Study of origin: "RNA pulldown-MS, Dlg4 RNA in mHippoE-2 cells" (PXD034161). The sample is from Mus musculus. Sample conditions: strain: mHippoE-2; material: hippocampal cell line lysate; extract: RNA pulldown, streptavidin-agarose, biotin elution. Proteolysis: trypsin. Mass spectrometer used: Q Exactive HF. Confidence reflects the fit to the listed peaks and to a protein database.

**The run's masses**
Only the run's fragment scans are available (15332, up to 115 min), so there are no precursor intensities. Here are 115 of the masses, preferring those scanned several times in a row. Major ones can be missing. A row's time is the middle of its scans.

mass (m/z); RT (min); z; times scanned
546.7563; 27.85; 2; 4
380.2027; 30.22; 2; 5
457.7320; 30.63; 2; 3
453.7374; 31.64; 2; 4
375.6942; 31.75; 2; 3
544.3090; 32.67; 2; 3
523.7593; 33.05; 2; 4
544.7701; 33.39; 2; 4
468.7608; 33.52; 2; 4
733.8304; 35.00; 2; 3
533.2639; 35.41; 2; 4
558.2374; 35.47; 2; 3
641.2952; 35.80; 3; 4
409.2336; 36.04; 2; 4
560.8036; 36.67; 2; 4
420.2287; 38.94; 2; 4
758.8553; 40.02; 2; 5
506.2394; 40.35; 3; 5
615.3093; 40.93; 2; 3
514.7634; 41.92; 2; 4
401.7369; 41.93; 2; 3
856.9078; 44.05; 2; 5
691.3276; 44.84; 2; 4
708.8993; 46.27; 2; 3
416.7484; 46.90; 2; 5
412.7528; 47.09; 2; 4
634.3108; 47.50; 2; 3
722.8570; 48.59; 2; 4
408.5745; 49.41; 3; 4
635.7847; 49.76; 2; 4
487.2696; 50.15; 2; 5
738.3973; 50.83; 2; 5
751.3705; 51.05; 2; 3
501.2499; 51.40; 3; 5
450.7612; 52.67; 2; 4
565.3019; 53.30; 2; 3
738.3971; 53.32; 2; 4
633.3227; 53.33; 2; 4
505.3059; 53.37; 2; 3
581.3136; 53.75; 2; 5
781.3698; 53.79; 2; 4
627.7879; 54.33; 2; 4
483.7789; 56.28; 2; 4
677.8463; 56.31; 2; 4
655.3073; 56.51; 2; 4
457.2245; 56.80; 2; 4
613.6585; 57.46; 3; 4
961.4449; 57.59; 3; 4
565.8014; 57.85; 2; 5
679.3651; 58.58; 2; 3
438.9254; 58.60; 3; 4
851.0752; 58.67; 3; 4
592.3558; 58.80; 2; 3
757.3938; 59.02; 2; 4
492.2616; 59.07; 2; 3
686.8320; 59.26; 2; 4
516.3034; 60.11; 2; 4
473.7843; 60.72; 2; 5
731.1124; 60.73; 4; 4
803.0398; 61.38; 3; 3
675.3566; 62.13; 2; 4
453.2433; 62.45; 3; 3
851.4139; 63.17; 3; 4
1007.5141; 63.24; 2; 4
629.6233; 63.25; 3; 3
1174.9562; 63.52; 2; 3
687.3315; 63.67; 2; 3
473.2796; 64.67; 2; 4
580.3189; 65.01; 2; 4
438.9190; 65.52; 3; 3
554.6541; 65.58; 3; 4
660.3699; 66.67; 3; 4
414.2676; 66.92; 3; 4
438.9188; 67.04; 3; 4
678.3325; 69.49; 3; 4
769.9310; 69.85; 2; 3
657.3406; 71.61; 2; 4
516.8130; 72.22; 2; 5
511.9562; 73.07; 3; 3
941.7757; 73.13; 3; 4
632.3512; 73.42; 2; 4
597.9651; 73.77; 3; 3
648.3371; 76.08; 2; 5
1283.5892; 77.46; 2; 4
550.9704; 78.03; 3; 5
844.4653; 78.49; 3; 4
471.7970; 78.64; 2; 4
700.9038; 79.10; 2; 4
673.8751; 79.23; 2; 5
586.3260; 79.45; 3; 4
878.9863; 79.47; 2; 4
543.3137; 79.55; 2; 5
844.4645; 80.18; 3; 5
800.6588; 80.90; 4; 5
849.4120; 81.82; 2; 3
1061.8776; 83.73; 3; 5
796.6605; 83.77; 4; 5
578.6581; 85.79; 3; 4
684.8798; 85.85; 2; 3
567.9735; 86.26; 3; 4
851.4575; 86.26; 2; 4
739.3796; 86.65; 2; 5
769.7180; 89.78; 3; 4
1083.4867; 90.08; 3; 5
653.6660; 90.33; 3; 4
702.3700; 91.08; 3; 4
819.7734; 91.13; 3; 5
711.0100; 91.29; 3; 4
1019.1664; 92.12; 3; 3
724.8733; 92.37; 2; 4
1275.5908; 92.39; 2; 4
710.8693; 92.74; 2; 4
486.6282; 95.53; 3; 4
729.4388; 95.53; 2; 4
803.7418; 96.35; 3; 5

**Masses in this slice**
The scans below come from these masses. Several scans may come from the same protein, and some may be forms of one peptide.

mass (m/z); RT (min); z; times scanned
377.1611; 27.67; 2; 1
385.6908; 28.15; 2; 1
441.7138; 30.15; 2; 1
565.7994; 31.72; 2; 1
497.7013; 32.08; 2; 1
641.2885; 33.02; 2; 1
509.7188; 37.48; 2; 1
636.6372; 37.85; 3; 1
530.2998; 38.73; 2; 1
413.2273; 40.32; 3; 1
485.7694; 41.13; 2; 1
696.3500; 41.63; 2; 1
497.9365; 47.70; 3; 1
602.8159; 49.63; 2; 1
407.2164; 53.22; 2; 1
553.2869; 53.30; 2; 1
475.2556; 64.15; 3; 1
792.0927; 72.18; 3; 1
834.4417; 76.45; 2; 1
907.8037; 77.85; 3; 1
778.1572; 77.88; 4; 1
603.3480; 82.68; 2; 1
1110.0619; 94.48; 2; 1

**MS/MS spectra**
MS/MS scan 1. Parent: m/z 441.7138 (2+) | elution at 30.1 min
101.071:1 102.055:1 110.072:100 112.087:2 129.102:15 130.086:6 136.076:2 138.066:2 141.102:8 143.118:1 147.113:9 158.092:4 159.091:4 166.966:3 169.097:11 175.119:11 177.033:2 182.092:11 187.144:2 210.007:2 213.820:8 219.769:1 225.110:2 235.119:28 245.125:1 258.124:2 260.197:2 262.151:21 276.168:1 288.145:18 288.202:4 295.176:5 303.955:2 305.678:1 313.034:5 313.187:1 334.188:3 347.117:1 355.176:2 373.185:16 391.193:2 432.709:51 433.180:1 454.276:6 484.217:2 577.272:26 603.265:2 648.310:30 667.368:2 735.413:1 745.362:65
Top hit: HPAWESR
Posterior probability: 99%
Runners-up: none
Protein: Striated muscle-specific serine/threonine-protein kinase (Speg, Q62407)
Peaks accounted for: 102.055 immonium E | 110.072 immonium H | 112.087 immonium R-NH3 | 141.102 PA-CO internal | 158.092 y1-NH3 | 159.091 immonium W | 169.097 PA internal | 175.119 y1 | 235.119 b2 | 245.125 y2-NH3 | 258.124 AW internal | 262.151 y2 | 288.145 b3-H2O | 355.176 PAW internal | 373.185 y6²⁺ | 391.193 y3 | 432.709 parent-H2O²⁺ | 484.217 PAWE internal | 577.272 y4 | 603.265 b5-H2O | 648.310 y5 | 745.362 y6

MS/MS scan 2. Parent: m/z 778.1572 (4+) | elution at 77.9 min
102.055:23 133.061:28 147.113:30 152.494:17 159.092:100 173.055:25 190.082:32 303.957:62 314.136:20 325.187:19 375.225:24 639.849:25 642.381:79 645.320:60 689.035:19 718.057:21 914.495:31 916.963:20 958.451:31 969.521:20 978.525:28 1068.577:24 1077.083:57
Top hit: SSSKPSAPSEPVQLLEHGPPLEEAPAVLDK
Posterior probability: 90%
Runners-up: none
Protein: Striated muscle-specific serine/threonine-protein kinase (Speg, Q62407)
Peaks accounted for: 102.055 immonium E | 147.113 y1 | 314.136 PSE internal | 325.187 PVQ internal | 375.225 y3 | 639.849 y12²⁺ | 642.381 y6 | 645.320 b7 | 718.057 y20³⁺ | 914.495 y17²⁺ | 958.451 b10 | 969.521 y18-H2O²⁺ | 978.525 y18²⁺

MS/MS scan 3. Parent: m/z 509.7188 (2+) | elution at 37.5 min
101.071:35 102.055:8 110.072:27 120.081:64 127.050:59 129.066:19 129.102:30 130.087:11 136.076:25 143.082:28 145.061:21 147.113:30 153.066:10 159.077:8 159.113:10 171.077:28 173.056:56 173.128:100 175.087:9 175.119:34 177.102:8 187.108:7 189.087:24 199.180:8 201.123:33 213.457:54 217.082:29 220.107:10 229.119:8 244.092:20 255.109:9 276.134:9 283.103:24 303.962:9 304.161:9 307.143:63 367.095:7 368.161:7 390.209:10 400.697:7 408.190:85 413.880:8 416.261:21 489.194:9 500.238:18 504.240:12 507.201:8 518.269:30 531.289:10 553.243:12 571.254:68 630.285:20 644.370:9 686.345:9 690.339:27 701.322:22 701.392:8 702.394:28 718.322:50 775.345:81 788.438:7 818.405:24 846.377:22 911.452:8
Top hit: GDAGFYTC[+57.0215]K
Posterior probability: 99%
Runners-up: none
Protein: Striated muscle-specific serine/threonine-protein kinase (Speg, Q62407)
Peaks accounted for: 101.071 AG-CO internal | 120.081 immonium F | 129.066 AG internal | 129.102 y1-H2O | 130.087 y1-NH3 | 136.076 immonium Y | 145.061 a2 | 147.113 y1 | 173.056 b2 | 244.092 b3 | 276.134 AGF internal | 283.103 b4-H2O | 307.143 y2 | 368.161 GFY internal | 408.190 y3 | 553.243 y4-H2O | 571.254 y4 | 718.322 y5 | 775.345 y6 | 846.377 y7

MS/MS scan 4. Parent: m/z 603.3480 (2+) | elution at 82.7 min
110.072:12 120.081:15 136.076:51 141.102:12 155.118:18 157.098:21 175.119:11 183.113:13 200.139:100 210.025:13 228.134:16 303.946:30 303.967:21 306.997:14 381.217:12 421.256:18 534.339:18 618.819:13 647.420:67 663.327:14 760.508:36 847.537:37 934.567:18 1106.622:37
Top hit: VGDSSLLIFVR
Posterior probability: 99%
Runners-up: none
Protein: GAS2-like protein 1 (Gas2l1, Q8JZP9)
Peaks accounted for: 120.081 immonium F | 157.098 b2 | 175.119 y1 | 421.256 y3 | 534.339 y4 | 647.420 y5 | 760.508 y6 | 847.537 y7 | 934.567 y8 | 1106.622 y10

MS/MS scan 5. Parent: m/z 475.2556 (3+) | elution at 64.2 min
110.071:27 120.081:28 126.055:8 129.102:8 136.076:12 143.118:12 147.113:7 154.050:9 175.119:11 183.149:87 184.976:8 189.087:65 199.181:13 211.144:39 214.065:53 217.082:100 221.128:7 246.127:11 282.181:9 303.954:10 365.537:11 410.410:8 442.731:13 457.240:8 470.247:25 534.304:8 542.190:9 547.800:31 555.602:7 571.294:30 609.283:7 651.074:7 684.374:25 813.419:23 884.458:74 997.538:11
Top hit: SELPIAELTGHTR
Posterior probability: 99%
Runners-up: none
Protein: WD repeat-containing protein 26 (Wdr26, Q8C6G8)
Peaks accounted for: 110.071 immonium H | 175.119 y1 | 183.149 LP-CO internal | 189.087 a2 | 211.144 LP internal | 217.082 b2 | 282.181 PIA internal | 365.537 y10³⁺ | 442.731 y8²⁺ | 470.247 y4 | 547.800 y10²⁺ | 571.294 y5 | 684.374 y6 | 813.419 y7 | 884.458 y8 | 997.538 y9

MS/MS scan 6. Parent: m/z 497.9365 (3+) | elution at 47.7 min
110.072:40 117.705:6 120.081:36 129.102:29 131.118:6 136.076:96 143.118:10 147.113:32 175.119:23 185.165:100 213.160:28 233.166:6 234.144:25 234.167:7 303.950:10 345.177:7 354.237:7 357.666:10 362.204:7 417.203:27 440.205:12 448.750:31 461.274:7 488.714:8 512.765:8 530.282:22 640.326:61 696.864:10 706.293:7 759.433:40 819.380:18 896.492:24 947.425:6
Top hit: VLGYYHGQIVQSK
Posterior probability: 99%
Runners-up: none
Protein: Cytoskeleton-associated protein 2 (Ckap2, Q3V1H1)
Peaks accounted for: 110.072 immonium H | 129.102 y1-H2O | 136.076 immonium Y | 147.113 y1 | 185.165 a2 | 213.160 b2 | 234.144 y2 | 345.177 y3-NH3 | 362.204 y3 | 448.750 y8²⁺ | 461.274 y4 | 530.282 y9²⁺ | 640.326 y11²⁺ | 696.864 y12²⁺ | 759.433 y7 | 896.492 y8

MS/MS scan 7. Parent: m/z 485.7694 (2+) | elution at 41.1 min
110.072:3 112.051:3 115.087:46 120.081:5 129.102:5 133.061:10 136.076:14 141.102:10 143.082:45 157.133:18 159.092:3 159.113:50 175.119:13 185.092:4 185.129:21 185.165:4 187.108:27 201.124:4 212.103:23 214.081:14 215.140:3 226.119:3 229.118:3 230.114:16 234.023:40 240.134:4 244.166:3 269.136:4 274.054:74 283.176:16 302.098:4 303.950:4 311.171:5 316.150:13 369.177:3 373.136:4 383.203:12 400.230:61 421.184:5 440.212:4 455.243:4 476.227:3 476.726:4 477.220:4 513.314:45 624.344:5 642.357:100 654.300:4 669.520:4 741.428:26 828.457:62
Top hit: AASVELPQR
Posterior probability: 99%
Runners-up: none
Protein: Striated muscle-specific serine/threonine-protein kinase (Speg, Q62407)
Peaks accounted for: 115.087 a2 | 143.082 b2 | 159.113 SV-CO internal | 175.119 y1 | 187.108 SV internal | 201.124 VE-CO internal | 212.103 b3-H2O | 226.119 PQ internal | 229.118 VE internal | 230.114 b3 | 311.171 b4-H2O | 316.150 SVE internal | 383.203 y3-NH3 | 400.230 y3 | 440.212 b5-H2O | 513.314 y4 | 624.344 y5-H2O | 642.357 y5 | 741.428 y6 | 828.457 y7

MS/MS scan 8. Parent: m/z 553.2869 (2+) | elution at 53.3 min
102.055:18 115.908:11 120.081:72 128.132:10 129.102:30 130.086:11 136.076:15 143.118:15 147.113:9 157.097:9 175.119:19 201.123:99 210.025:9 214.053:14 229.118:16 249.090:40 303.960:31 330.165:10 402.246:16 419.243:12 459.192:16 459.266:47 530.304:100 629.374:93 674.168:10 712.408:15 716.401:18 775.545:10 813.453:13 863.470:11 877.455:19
Top hit: DITM[+15.9949]VAGGLGR
Posterior probability: 99%
Runners-up: none
Protein: V-type proton ATPase subunit S1 (Atp6ap1, Q9R1Q9)
Peaks accounted for: 175.119 y1 | 201.123 a2 | 229.118 b2 | 249.090 TM[+15.9949] internal | 330.165 b3 | 402.246 y4 | 459.192 b4-H2O | 459.266 y5 | 530.304 y6 | 629.374 y7 | 712.408 y8-CH4SO | 813.453 y9-CH4SO | 877.455 y9

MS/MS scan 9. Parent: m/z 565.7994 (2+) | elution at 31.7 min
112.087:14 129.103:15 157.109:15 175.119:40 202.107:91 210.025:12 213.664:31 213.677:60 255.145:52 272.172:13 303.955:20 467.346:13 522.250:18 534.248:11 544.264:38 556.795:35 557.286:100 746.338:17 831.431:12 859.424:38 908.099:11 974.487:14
Top hit: RGSSAESALPR
Posterior probability: 90%
Runners-up: none
Protein: Striated muscle-specific serine/threonine-protein kinase (Speg, Q62407)
Peaks accounted for: 112.087 immonium R-NH3 | 157.109 y1-H2O | 175.119 y1 | 255.145 y2-NH3 | 272.172 y2 | 556.795 parent-H2O²⁺ | 557.286 parent-NH3²⁺ | 746.338 b8 | 831.431 a9 | 859.424 b9 | 974.487 y10

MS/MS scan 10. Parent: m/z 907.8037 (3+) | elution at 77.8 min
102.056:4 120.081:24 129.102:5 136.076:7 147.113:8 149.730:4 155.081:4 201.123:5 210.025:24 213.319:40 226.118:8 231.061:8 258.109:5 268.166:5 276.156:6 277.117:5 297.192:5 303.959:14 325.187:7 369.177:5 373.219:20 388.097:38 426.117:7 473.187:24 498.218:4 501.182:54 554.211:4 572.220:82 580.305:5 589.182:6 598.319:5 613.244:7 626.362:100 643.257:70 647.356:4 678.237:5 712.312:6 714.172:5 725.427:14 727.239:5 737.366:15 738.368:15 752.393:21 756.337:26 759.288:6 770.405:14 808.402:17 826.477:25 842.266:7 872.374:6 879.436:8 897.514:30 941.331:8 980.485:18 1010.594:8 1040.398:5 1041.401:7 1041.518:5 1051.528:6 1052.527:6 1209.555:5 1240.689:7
Top hit: ATPQVSSVPAAEEDVTEIATVPGVPTR
Posterior probability: 90%
Runners-up: none
Protein: GAS2-like protein 1 (Gas2l1, Q8JZP9)
Peaks accounted for: 102.056 immonium E | 155.081 b2-H2O | 268.166 VPA internal | 325.187 PQV internal | 369.177 PAAE internal | 373.219 y3 | 473.187 EEDV internal | 498.218 PAAEE internal | 598.319 PQVSSV internal | 613.244 PAAEED internal | 626.362 y6 | 725.427 y7 | 752.393 b8-H2O | 770.405 b8 | 826.477 y8 | 897.514 y9 | 1010.594 y10 | 1240.689 y12

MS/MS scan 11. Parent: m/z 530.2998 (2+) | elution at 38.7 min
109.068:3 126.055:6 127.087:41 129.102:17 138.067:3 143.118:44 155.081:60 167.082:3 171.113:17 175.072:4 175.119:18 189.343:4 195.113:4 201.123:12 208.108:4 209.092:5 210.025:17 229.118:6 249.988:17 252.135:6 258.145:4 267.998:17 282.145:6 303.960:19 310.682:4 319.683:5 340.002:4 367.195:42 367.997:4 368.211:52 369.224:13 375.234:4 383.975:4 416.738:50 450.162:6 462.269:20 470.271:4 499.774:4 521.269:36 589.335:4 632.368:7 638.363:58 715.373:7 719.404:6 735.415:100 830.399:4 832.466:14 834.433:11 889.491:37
Top hit: AVGPPPATPPR
Posterior probability: 99%
Runners-up: none
Protein: Striated muscle-specific serine/threonine-protein kinase (Speg, Q62407)
Peaks accounted for: 127.087 GP-CO internal | 143.118 a2 | 155.081 GP internal | 171.113 b2 | 175.119 y1 | 195.113 PP internal | 252.135 GPP internal | 310.682 y6-H2O²⁺ | 319.683 y6²⁺ | 367.195 PPAT internal | 368.211 y7²⁺ | 369.224 y3 | 416.738 y8²⁺ | 470.271 y4 | 638.363 y6 | 735.415 y7 | 832.466 y8 | 889.491 y9

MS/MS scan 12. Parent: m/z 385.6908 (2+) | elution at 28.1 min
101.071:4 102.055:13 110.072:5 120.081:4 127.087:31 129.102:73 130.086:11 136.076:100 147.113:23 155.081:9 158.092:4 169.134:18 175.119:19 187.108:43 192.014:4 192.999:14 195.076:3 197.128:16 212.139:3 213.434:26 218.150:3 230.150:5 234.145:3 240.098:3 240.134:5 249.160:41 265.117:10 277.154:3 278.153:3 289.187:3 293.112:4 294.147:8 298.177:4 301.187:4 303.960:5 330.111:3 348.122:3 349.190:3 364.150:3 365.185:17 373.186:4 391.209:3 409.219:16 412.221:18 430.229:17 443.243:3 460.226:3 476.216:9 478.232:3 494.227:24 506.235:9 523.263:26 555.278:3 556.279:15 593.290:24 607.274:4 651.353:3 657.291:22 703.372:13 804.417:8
Top hit: no peptide assigned

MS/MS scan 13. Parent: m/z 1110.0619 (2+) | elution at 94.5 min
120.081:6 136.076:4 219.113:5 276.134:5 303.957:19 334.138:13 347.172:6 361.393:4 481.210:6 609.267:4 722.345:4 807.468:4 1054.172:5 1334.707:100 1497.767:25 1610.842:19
Top hit: FDAFQLYPNTSQSATLFLR
Posterior probability: 90%
Runners-up: none
Protein: Striated muscle-specific serine/threonine-protein kinase (Speg, Q62407)
Peaks accounted for: 120.081 immonium F | 136.076 immonium Y | 219.113 AF internal | 276.134 FQ internal | 334.138 b3 | 347.172 AFQ internal | 481.210 b4 | 609.267 b5 | 722.345 b6 | 807.468 y7 | 1334.707 y12 | 1497.767 y13 | 1610.842 y14

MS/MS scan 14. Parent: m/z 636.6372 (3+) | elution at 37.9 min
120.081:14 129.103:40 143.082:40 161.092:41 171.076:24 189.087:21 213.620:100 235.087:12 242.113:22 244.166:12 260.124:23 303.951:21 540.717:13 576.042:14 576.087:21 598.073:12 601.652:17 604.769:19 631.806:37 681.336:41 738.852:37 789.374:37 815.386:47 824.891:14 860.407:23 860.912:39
Top hit: none found

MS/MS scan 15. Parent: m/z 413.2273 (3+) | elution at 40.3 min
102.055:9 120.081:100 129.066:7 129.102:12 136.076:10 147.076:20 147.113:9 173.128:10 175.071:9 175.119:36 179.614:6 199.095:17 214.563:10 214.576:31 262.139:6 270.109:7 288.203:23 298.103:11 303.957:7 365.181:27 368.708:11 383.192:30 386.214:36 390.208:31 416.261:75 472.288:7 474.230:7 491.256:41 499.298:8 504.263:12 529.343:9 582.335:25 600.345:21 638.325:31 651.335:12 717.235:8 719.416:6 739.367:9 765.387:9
Top hit: RQTLTFTTNR
Posterior probability: 99%
Runners-up: none
Protein: Striated muscle-specific serine/threonine-protein kinase (Speg, Q62407)
Peaks accounted for: 120.081 immonium F | 175.119 y1 | 386.214 b3 | 390.208 y3 | 474.230 y4-NH3 | 491.256 y4 | 499.298 b4 | 582.335 b5-H2O | 600.345 b5 | 638.325 y5 | 739.367 y6

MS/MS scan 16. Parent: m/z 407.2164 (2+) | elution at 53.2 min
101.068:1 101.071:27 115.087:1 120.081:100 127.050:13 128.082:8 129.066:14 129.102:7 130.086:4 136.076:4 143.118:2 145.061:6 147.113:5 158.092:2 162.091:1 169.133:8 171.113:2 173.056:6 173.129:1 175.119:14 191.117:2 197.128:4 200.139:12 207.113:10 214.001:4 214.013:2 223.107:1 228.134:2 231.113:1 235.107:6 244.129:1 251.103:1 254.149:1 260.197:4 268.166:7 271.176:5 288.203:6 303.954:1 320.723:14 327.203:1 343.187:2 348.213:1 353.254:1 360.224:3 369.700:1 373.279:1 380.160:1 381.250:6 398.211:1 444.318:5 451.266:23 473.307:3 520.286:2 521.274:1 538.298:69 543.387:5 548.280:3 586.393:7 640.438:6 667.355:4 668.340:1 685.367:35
Top hit: GAFSYLR
Posterior probability: 99%
Runners-up: none
Protein: Striated muscle-specific serine/threonine-protein kinase (Speg, Q62407)
Peaks accounted for: 101.071 a2 | 120.081 immonium F | 129.066 b2 | 136.076 immonium Y | 158.092 y1-NH3 | 175.119 y1 | 207.113 FS-CO internal | 223.107 SY-CO internal | 235.107 FS internal | 251.103 SY internal | 271.176 y2-NH3 | 288.203 y2 | 343.187 y5²⁺ | 369.700 y6-H2O²⁺ | 398.211 parent-H2O²⁺ | 451.266 y3 | 520.286 y4-H2O | 521.274 y4-NH3 | 538.298 y4 | 667.355 y5-H2O | 668.340 y5-NH3 | 685.367 y5

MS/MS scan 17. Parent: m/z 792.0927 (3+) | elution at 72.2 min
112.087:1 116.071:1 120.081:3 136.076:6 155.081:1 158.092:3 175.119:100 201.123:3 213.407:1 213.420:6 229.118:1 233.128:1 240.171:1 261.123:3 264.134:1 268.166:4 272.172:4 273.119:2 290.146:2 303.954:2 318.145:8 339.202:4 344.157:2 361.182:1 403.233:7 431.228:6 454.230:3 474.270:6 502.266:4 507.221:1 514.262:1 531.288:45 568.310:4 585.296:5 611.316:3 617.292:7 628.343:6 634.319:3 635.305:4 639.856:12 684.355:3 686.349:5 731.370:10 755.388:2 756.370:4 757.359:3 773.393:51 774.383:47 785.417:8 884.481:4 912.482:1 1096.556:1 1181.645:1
Top hit: GLLATQQAEPSPPSIVVTPSEPR
Posterior probability: 90%
Runners-up: none
Protein: Striated muscle-specific serine/threonine-protein kinase (Speg, Q62407)
Peaks accounted for: 112.087 immonium R-NH3 | 158.092 y1-NH3 | 175.119 y1 | 272.172 y2 | 585.296 y5 | 639.856 y12²⁺ | 686.349 y6 | 785.417 y7 | 884.481 y8 | 912.482 b9 | 1096.556 b11 | 1181.645 y11

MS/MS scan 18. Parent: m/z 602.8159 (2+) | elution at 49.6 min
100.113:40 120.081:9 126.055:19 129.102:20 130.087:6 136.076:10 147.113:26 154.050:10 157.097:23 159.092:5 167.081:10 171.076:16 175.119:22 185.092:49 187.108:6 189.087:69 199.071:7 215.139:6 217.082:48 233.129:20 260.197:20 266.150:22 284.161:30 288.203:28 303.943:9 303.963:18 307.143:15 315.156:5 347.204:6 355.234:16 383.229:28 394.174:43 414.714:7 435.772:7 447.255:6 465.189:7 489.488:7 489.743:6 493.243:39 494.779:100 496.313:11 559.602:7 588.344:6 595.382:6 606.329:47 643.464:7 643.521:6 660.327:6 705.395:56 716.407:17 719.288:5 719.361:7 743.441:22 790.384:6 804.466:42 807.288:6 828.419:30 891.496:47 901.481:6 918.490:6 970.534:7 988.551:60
Top hit: SEPSVVIVSC[+57.0215]K
Posterior probability: 99%
Runners-up: none
Protein: Striated muscle-specific serine/threonine-protein kinase (Speg, Q62407)
Peaks accounted for: 129.102 y1-H2O | 130.087 y1-NH3 | 147.113 y1 | 157.097 PS-CO internal | 167.081 PS-H2O internal | 185.092 PS internal | 187.108 SV internal | 189.087 a2 | 199.071 b2-H2O | 217.082 b2 | 266.150 PSV-H2O internal | 284.161 PSV internal | 307.143 y2 | 383.229 PSVV internal | 394.174 y3 | 493.243 y4 | 494.779 y9²⁺ | 496.313 PSVVI internal | 595.382 PSVVIV internal | 606.329 y5 | 705.395 y6 | 804.466 y7 | 891.496 y8 | 970.534 y9-H2O | 988.551 y9

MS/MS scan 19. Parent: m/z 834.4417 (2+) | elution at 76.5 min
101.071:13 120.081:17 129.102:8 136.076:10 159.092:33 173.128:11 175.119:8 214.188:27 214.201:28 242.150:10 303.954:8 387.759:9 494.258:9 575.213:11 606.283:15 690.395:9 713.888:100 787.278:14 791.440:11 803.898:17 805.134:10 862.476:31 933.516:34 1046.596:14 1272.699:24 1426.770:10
Top hit: GPSPGPELAATPASIFR
Posterior probability: 99%
Runners-up: none
Protein: GAS2-like protein 1 (Gas2l1, Q8JZP9)
Peaks accounted for: 120.081 immonium F | 175.119 y1 | 494.258 PGPEL internal | 690.395 y6 | 713.888 y14²⁺ | 791.440 y7 | 862.476 y8 | 933.516 y9 | 1046.596 y10 | 1272.699 y12 | 1426.770 y14

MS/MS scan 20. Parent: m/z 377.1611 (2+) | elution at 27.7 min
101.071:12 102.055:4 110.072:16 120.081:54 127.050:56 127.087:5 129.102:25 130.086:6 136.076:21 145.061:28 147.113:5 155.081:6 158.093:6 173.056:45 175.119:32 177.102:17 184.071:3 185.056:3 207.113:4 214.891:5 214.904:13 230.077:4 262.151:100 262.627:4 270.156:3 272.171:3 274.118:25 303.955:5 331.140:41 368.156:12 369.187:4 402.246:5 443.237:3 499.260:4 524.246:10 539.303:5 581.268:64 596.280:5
Top hit: GDGFDSR
Posterior probability: 90%
Runners-up: none
Protein: SERPINE1 mRNA-binding protein 1 (Serbp1, Q9CY58)
Peaks accounted for: 120.081 immonium F | 145.061 a2 | 158.093 y1-NH3 | 173.056 b2 | 175.119 y1 | 230.077 b3 | 262.151 y2 | 262.627 y4²⁺ | 368.156 parent-H2O²⁺ | 524.246 y4 | 581.268 y5

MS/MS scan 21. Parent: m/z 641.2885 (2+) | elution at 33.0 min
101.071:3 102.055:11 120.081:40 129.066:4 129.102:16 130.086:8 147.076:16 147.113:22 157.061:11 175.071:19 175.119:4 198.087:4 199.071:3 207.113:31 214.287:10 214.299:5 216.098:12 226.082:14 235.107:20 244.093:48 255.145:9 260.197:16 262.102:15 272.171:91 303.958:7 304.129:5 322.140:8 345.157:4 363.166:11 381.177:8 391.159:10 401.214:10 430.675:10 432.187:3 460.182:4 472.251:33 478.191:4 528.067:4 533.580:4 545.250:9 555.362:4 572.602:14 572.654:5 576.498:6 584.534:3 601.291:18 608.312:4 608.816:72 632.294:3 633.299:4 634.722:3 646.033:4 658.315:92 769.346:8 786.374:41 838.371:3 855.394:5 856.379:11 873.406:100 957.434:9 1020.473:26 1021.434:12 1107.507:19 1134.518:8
Top hit: SSSFSQGEAEPR
Posterior probability: 99%
Runners-up: none
Protein: Striated muscle-specific serine/threonine-protein kinase (Speg, Q62407)
Peaks accounted for: 101.071 immonium Q | 102.055 immonium E | 120.081 immonium F | 147.076 a2 | 157.061 b2-H2O | 175.071 b2 | 175.119 y1 | 198.087 SQ-H2O internal | 207.113 SF-CO internal | 216.098 SQ internal | 235.107 SF internal | 244.093 b3-H2O | 255.145 y2-NH3 | 262.102 b3 | 272.171 y2 | 304.129 SSF-H2O internal | 322.140 SSF internal | 345.157 FSQ-H2O internal | 363.166 FSQ internal | 391.159 b4-H2O | 401.214 y3 | 472.251 y4 | 478.191 b5-H2O | 545.250 y10-H2O²⁺ | 601.291 y5 | 658.315 y6 | 769.346 y7-NH3 | 786.374 y7 | 855.394 y8-H2O | 856.379 y8-NH3 | 873.406 y8 | 1020.473 y9 | 1107.507 y10

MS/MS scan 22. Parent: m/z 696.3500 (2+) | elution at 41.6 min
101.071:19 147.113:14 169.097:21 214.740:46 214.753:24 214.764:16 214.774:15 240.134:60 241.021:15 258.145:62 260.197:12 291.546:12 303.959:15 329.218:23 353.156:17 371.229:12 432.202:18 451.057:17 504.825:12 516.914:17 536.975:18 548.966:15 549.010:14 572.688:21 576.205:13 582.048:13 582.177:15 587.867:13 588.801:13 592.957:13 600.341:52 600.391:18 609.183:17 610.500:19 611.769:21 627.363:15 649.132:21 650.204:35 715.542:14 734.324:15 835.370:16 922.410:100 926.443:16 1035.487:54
Top hit: VSAVISTNSTPC[+57.0215]R
Posterior probability: 99%
Runners-up: none
Protein: Rho GTPase-activating protein 31 (Arhgap31, A6X8Z5)
Peaks accounted for: 169.097 b2-H2O | 240.134 b3-H2O | 258.145 b3 | 371.229 SAVI internal | 432.202 y3 | 734.324 y6 | 835.370 y7 | 922.410 y8 | 1035.487 y9

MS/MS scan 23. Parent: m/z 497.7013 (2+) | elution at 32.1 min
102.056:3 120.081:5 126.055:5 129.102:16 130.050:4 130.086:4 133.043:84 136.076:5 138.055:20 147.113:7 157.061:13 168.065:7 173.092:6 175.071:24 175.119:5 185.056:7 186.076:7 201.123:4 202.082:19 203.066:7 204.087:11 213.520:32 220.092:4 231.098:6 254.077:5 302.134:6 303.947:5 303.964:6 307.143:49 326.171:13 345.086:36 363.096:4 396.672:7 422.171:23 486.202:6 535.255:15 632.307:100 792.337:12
Top hit: DSC[+57.0215]PLDC[+57.0215]K
Posterior probability: 99%
Runners-up: none
Protein: Serine/arginine-rich splicing factor 3 (Srsf3, P84104)
Peaks accounted for: 129.102 y1-H2O | 130.086 y1-NH3 | 133.043 immonium C(cam) | 147.113 y1 | 175.071 a2 | 185.056 b2-H2O | 203.066 b2 | 307.143 y2 | 326.171 PLD internal | 345.086 b3-H2O | 363.096 b3 | 396.672 y6²⁺ | 422.171 y3 | 486.202 C[+57.0215]PLD internal | 535.255 y4 | 632.307 y5 | 792.337 y6

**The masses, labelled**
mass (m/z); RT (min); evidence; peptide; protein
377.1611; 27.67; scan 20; GDGFDSR; Serbp1
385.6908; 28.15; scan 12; unknown; -
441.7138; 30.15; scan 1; HPAWESR; Speg
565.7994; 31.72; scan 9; RGSSAESALPR; Speg
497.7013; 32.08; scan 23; DSC[+57.0215]PLDC[+57.0215]K; Srsf3
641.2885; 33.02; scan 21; SSSFSQGEAEPR; Speg
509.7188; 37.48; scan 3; GDAGFYTC[+57.0215]K; Speg
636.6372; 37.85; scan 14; unknown; -
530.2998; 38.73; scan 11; AVGPPPATPPR; Speg
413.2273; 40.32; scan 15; RQTLTFTTNR; Speg
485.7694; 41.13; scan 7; AASVELPQR; Speg
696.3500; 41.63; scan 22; VSAVISTNSTPC[+57.0215]R; Arhgap31
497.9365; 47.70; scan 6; VLGYYHGQIVQSK; Ckap2
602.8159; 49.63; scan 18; SEPSVVIVSC[+57.0215]K; Speg
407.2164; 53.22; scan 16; GAFSYLR; Speg
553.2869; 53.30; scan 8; DITM[+15.9949]VAGGLGR; Atp6ap1
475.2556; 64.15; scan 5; SELPIAELTGHTR; Wdr26
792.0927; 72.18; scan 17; GLLATQQAEPSPPSIVVTPSEPR; Speg
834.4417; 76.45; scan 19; GPSPGPELAATPASIFR; Gas2l1
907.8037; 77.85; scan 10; ATPQVSSVPAAEEDVTEIATVPGVPTR; Gas2l1
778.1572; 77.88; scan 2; SSSKPSAPSEPVQLLEHGPPLEEAPAVLDK; Speg
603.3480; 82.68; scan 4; VGDSSLLIFVR; Gas2l1
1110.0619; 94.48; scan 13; FDAFQLYPNTSQSATLFLR; Speg

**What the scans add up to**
- Scans 1, 2, 3, 7, 9, 11, 13, 15, 16, 17, 18 and 21: 12 peptides of Striated muscle-specific serine/threonine-protein kinase (Speg, Q62407). These scans cover residues 940-948, 1371-1400, 1615-1621, 2017-2027, 2040-2048, 2133-2144, 2429-2435, 2629-2639, 2840-2850, 2854-2876, 3173-3191 and 3223-3232 of its 3262 residues.
- Scans 4, 10 and 19: 3 peptides of GAS2-like protein 1 (Gas2l1, Q8JZP9). These scans cover residues 170-196, 237-247 and 491-507 of its 678 residues.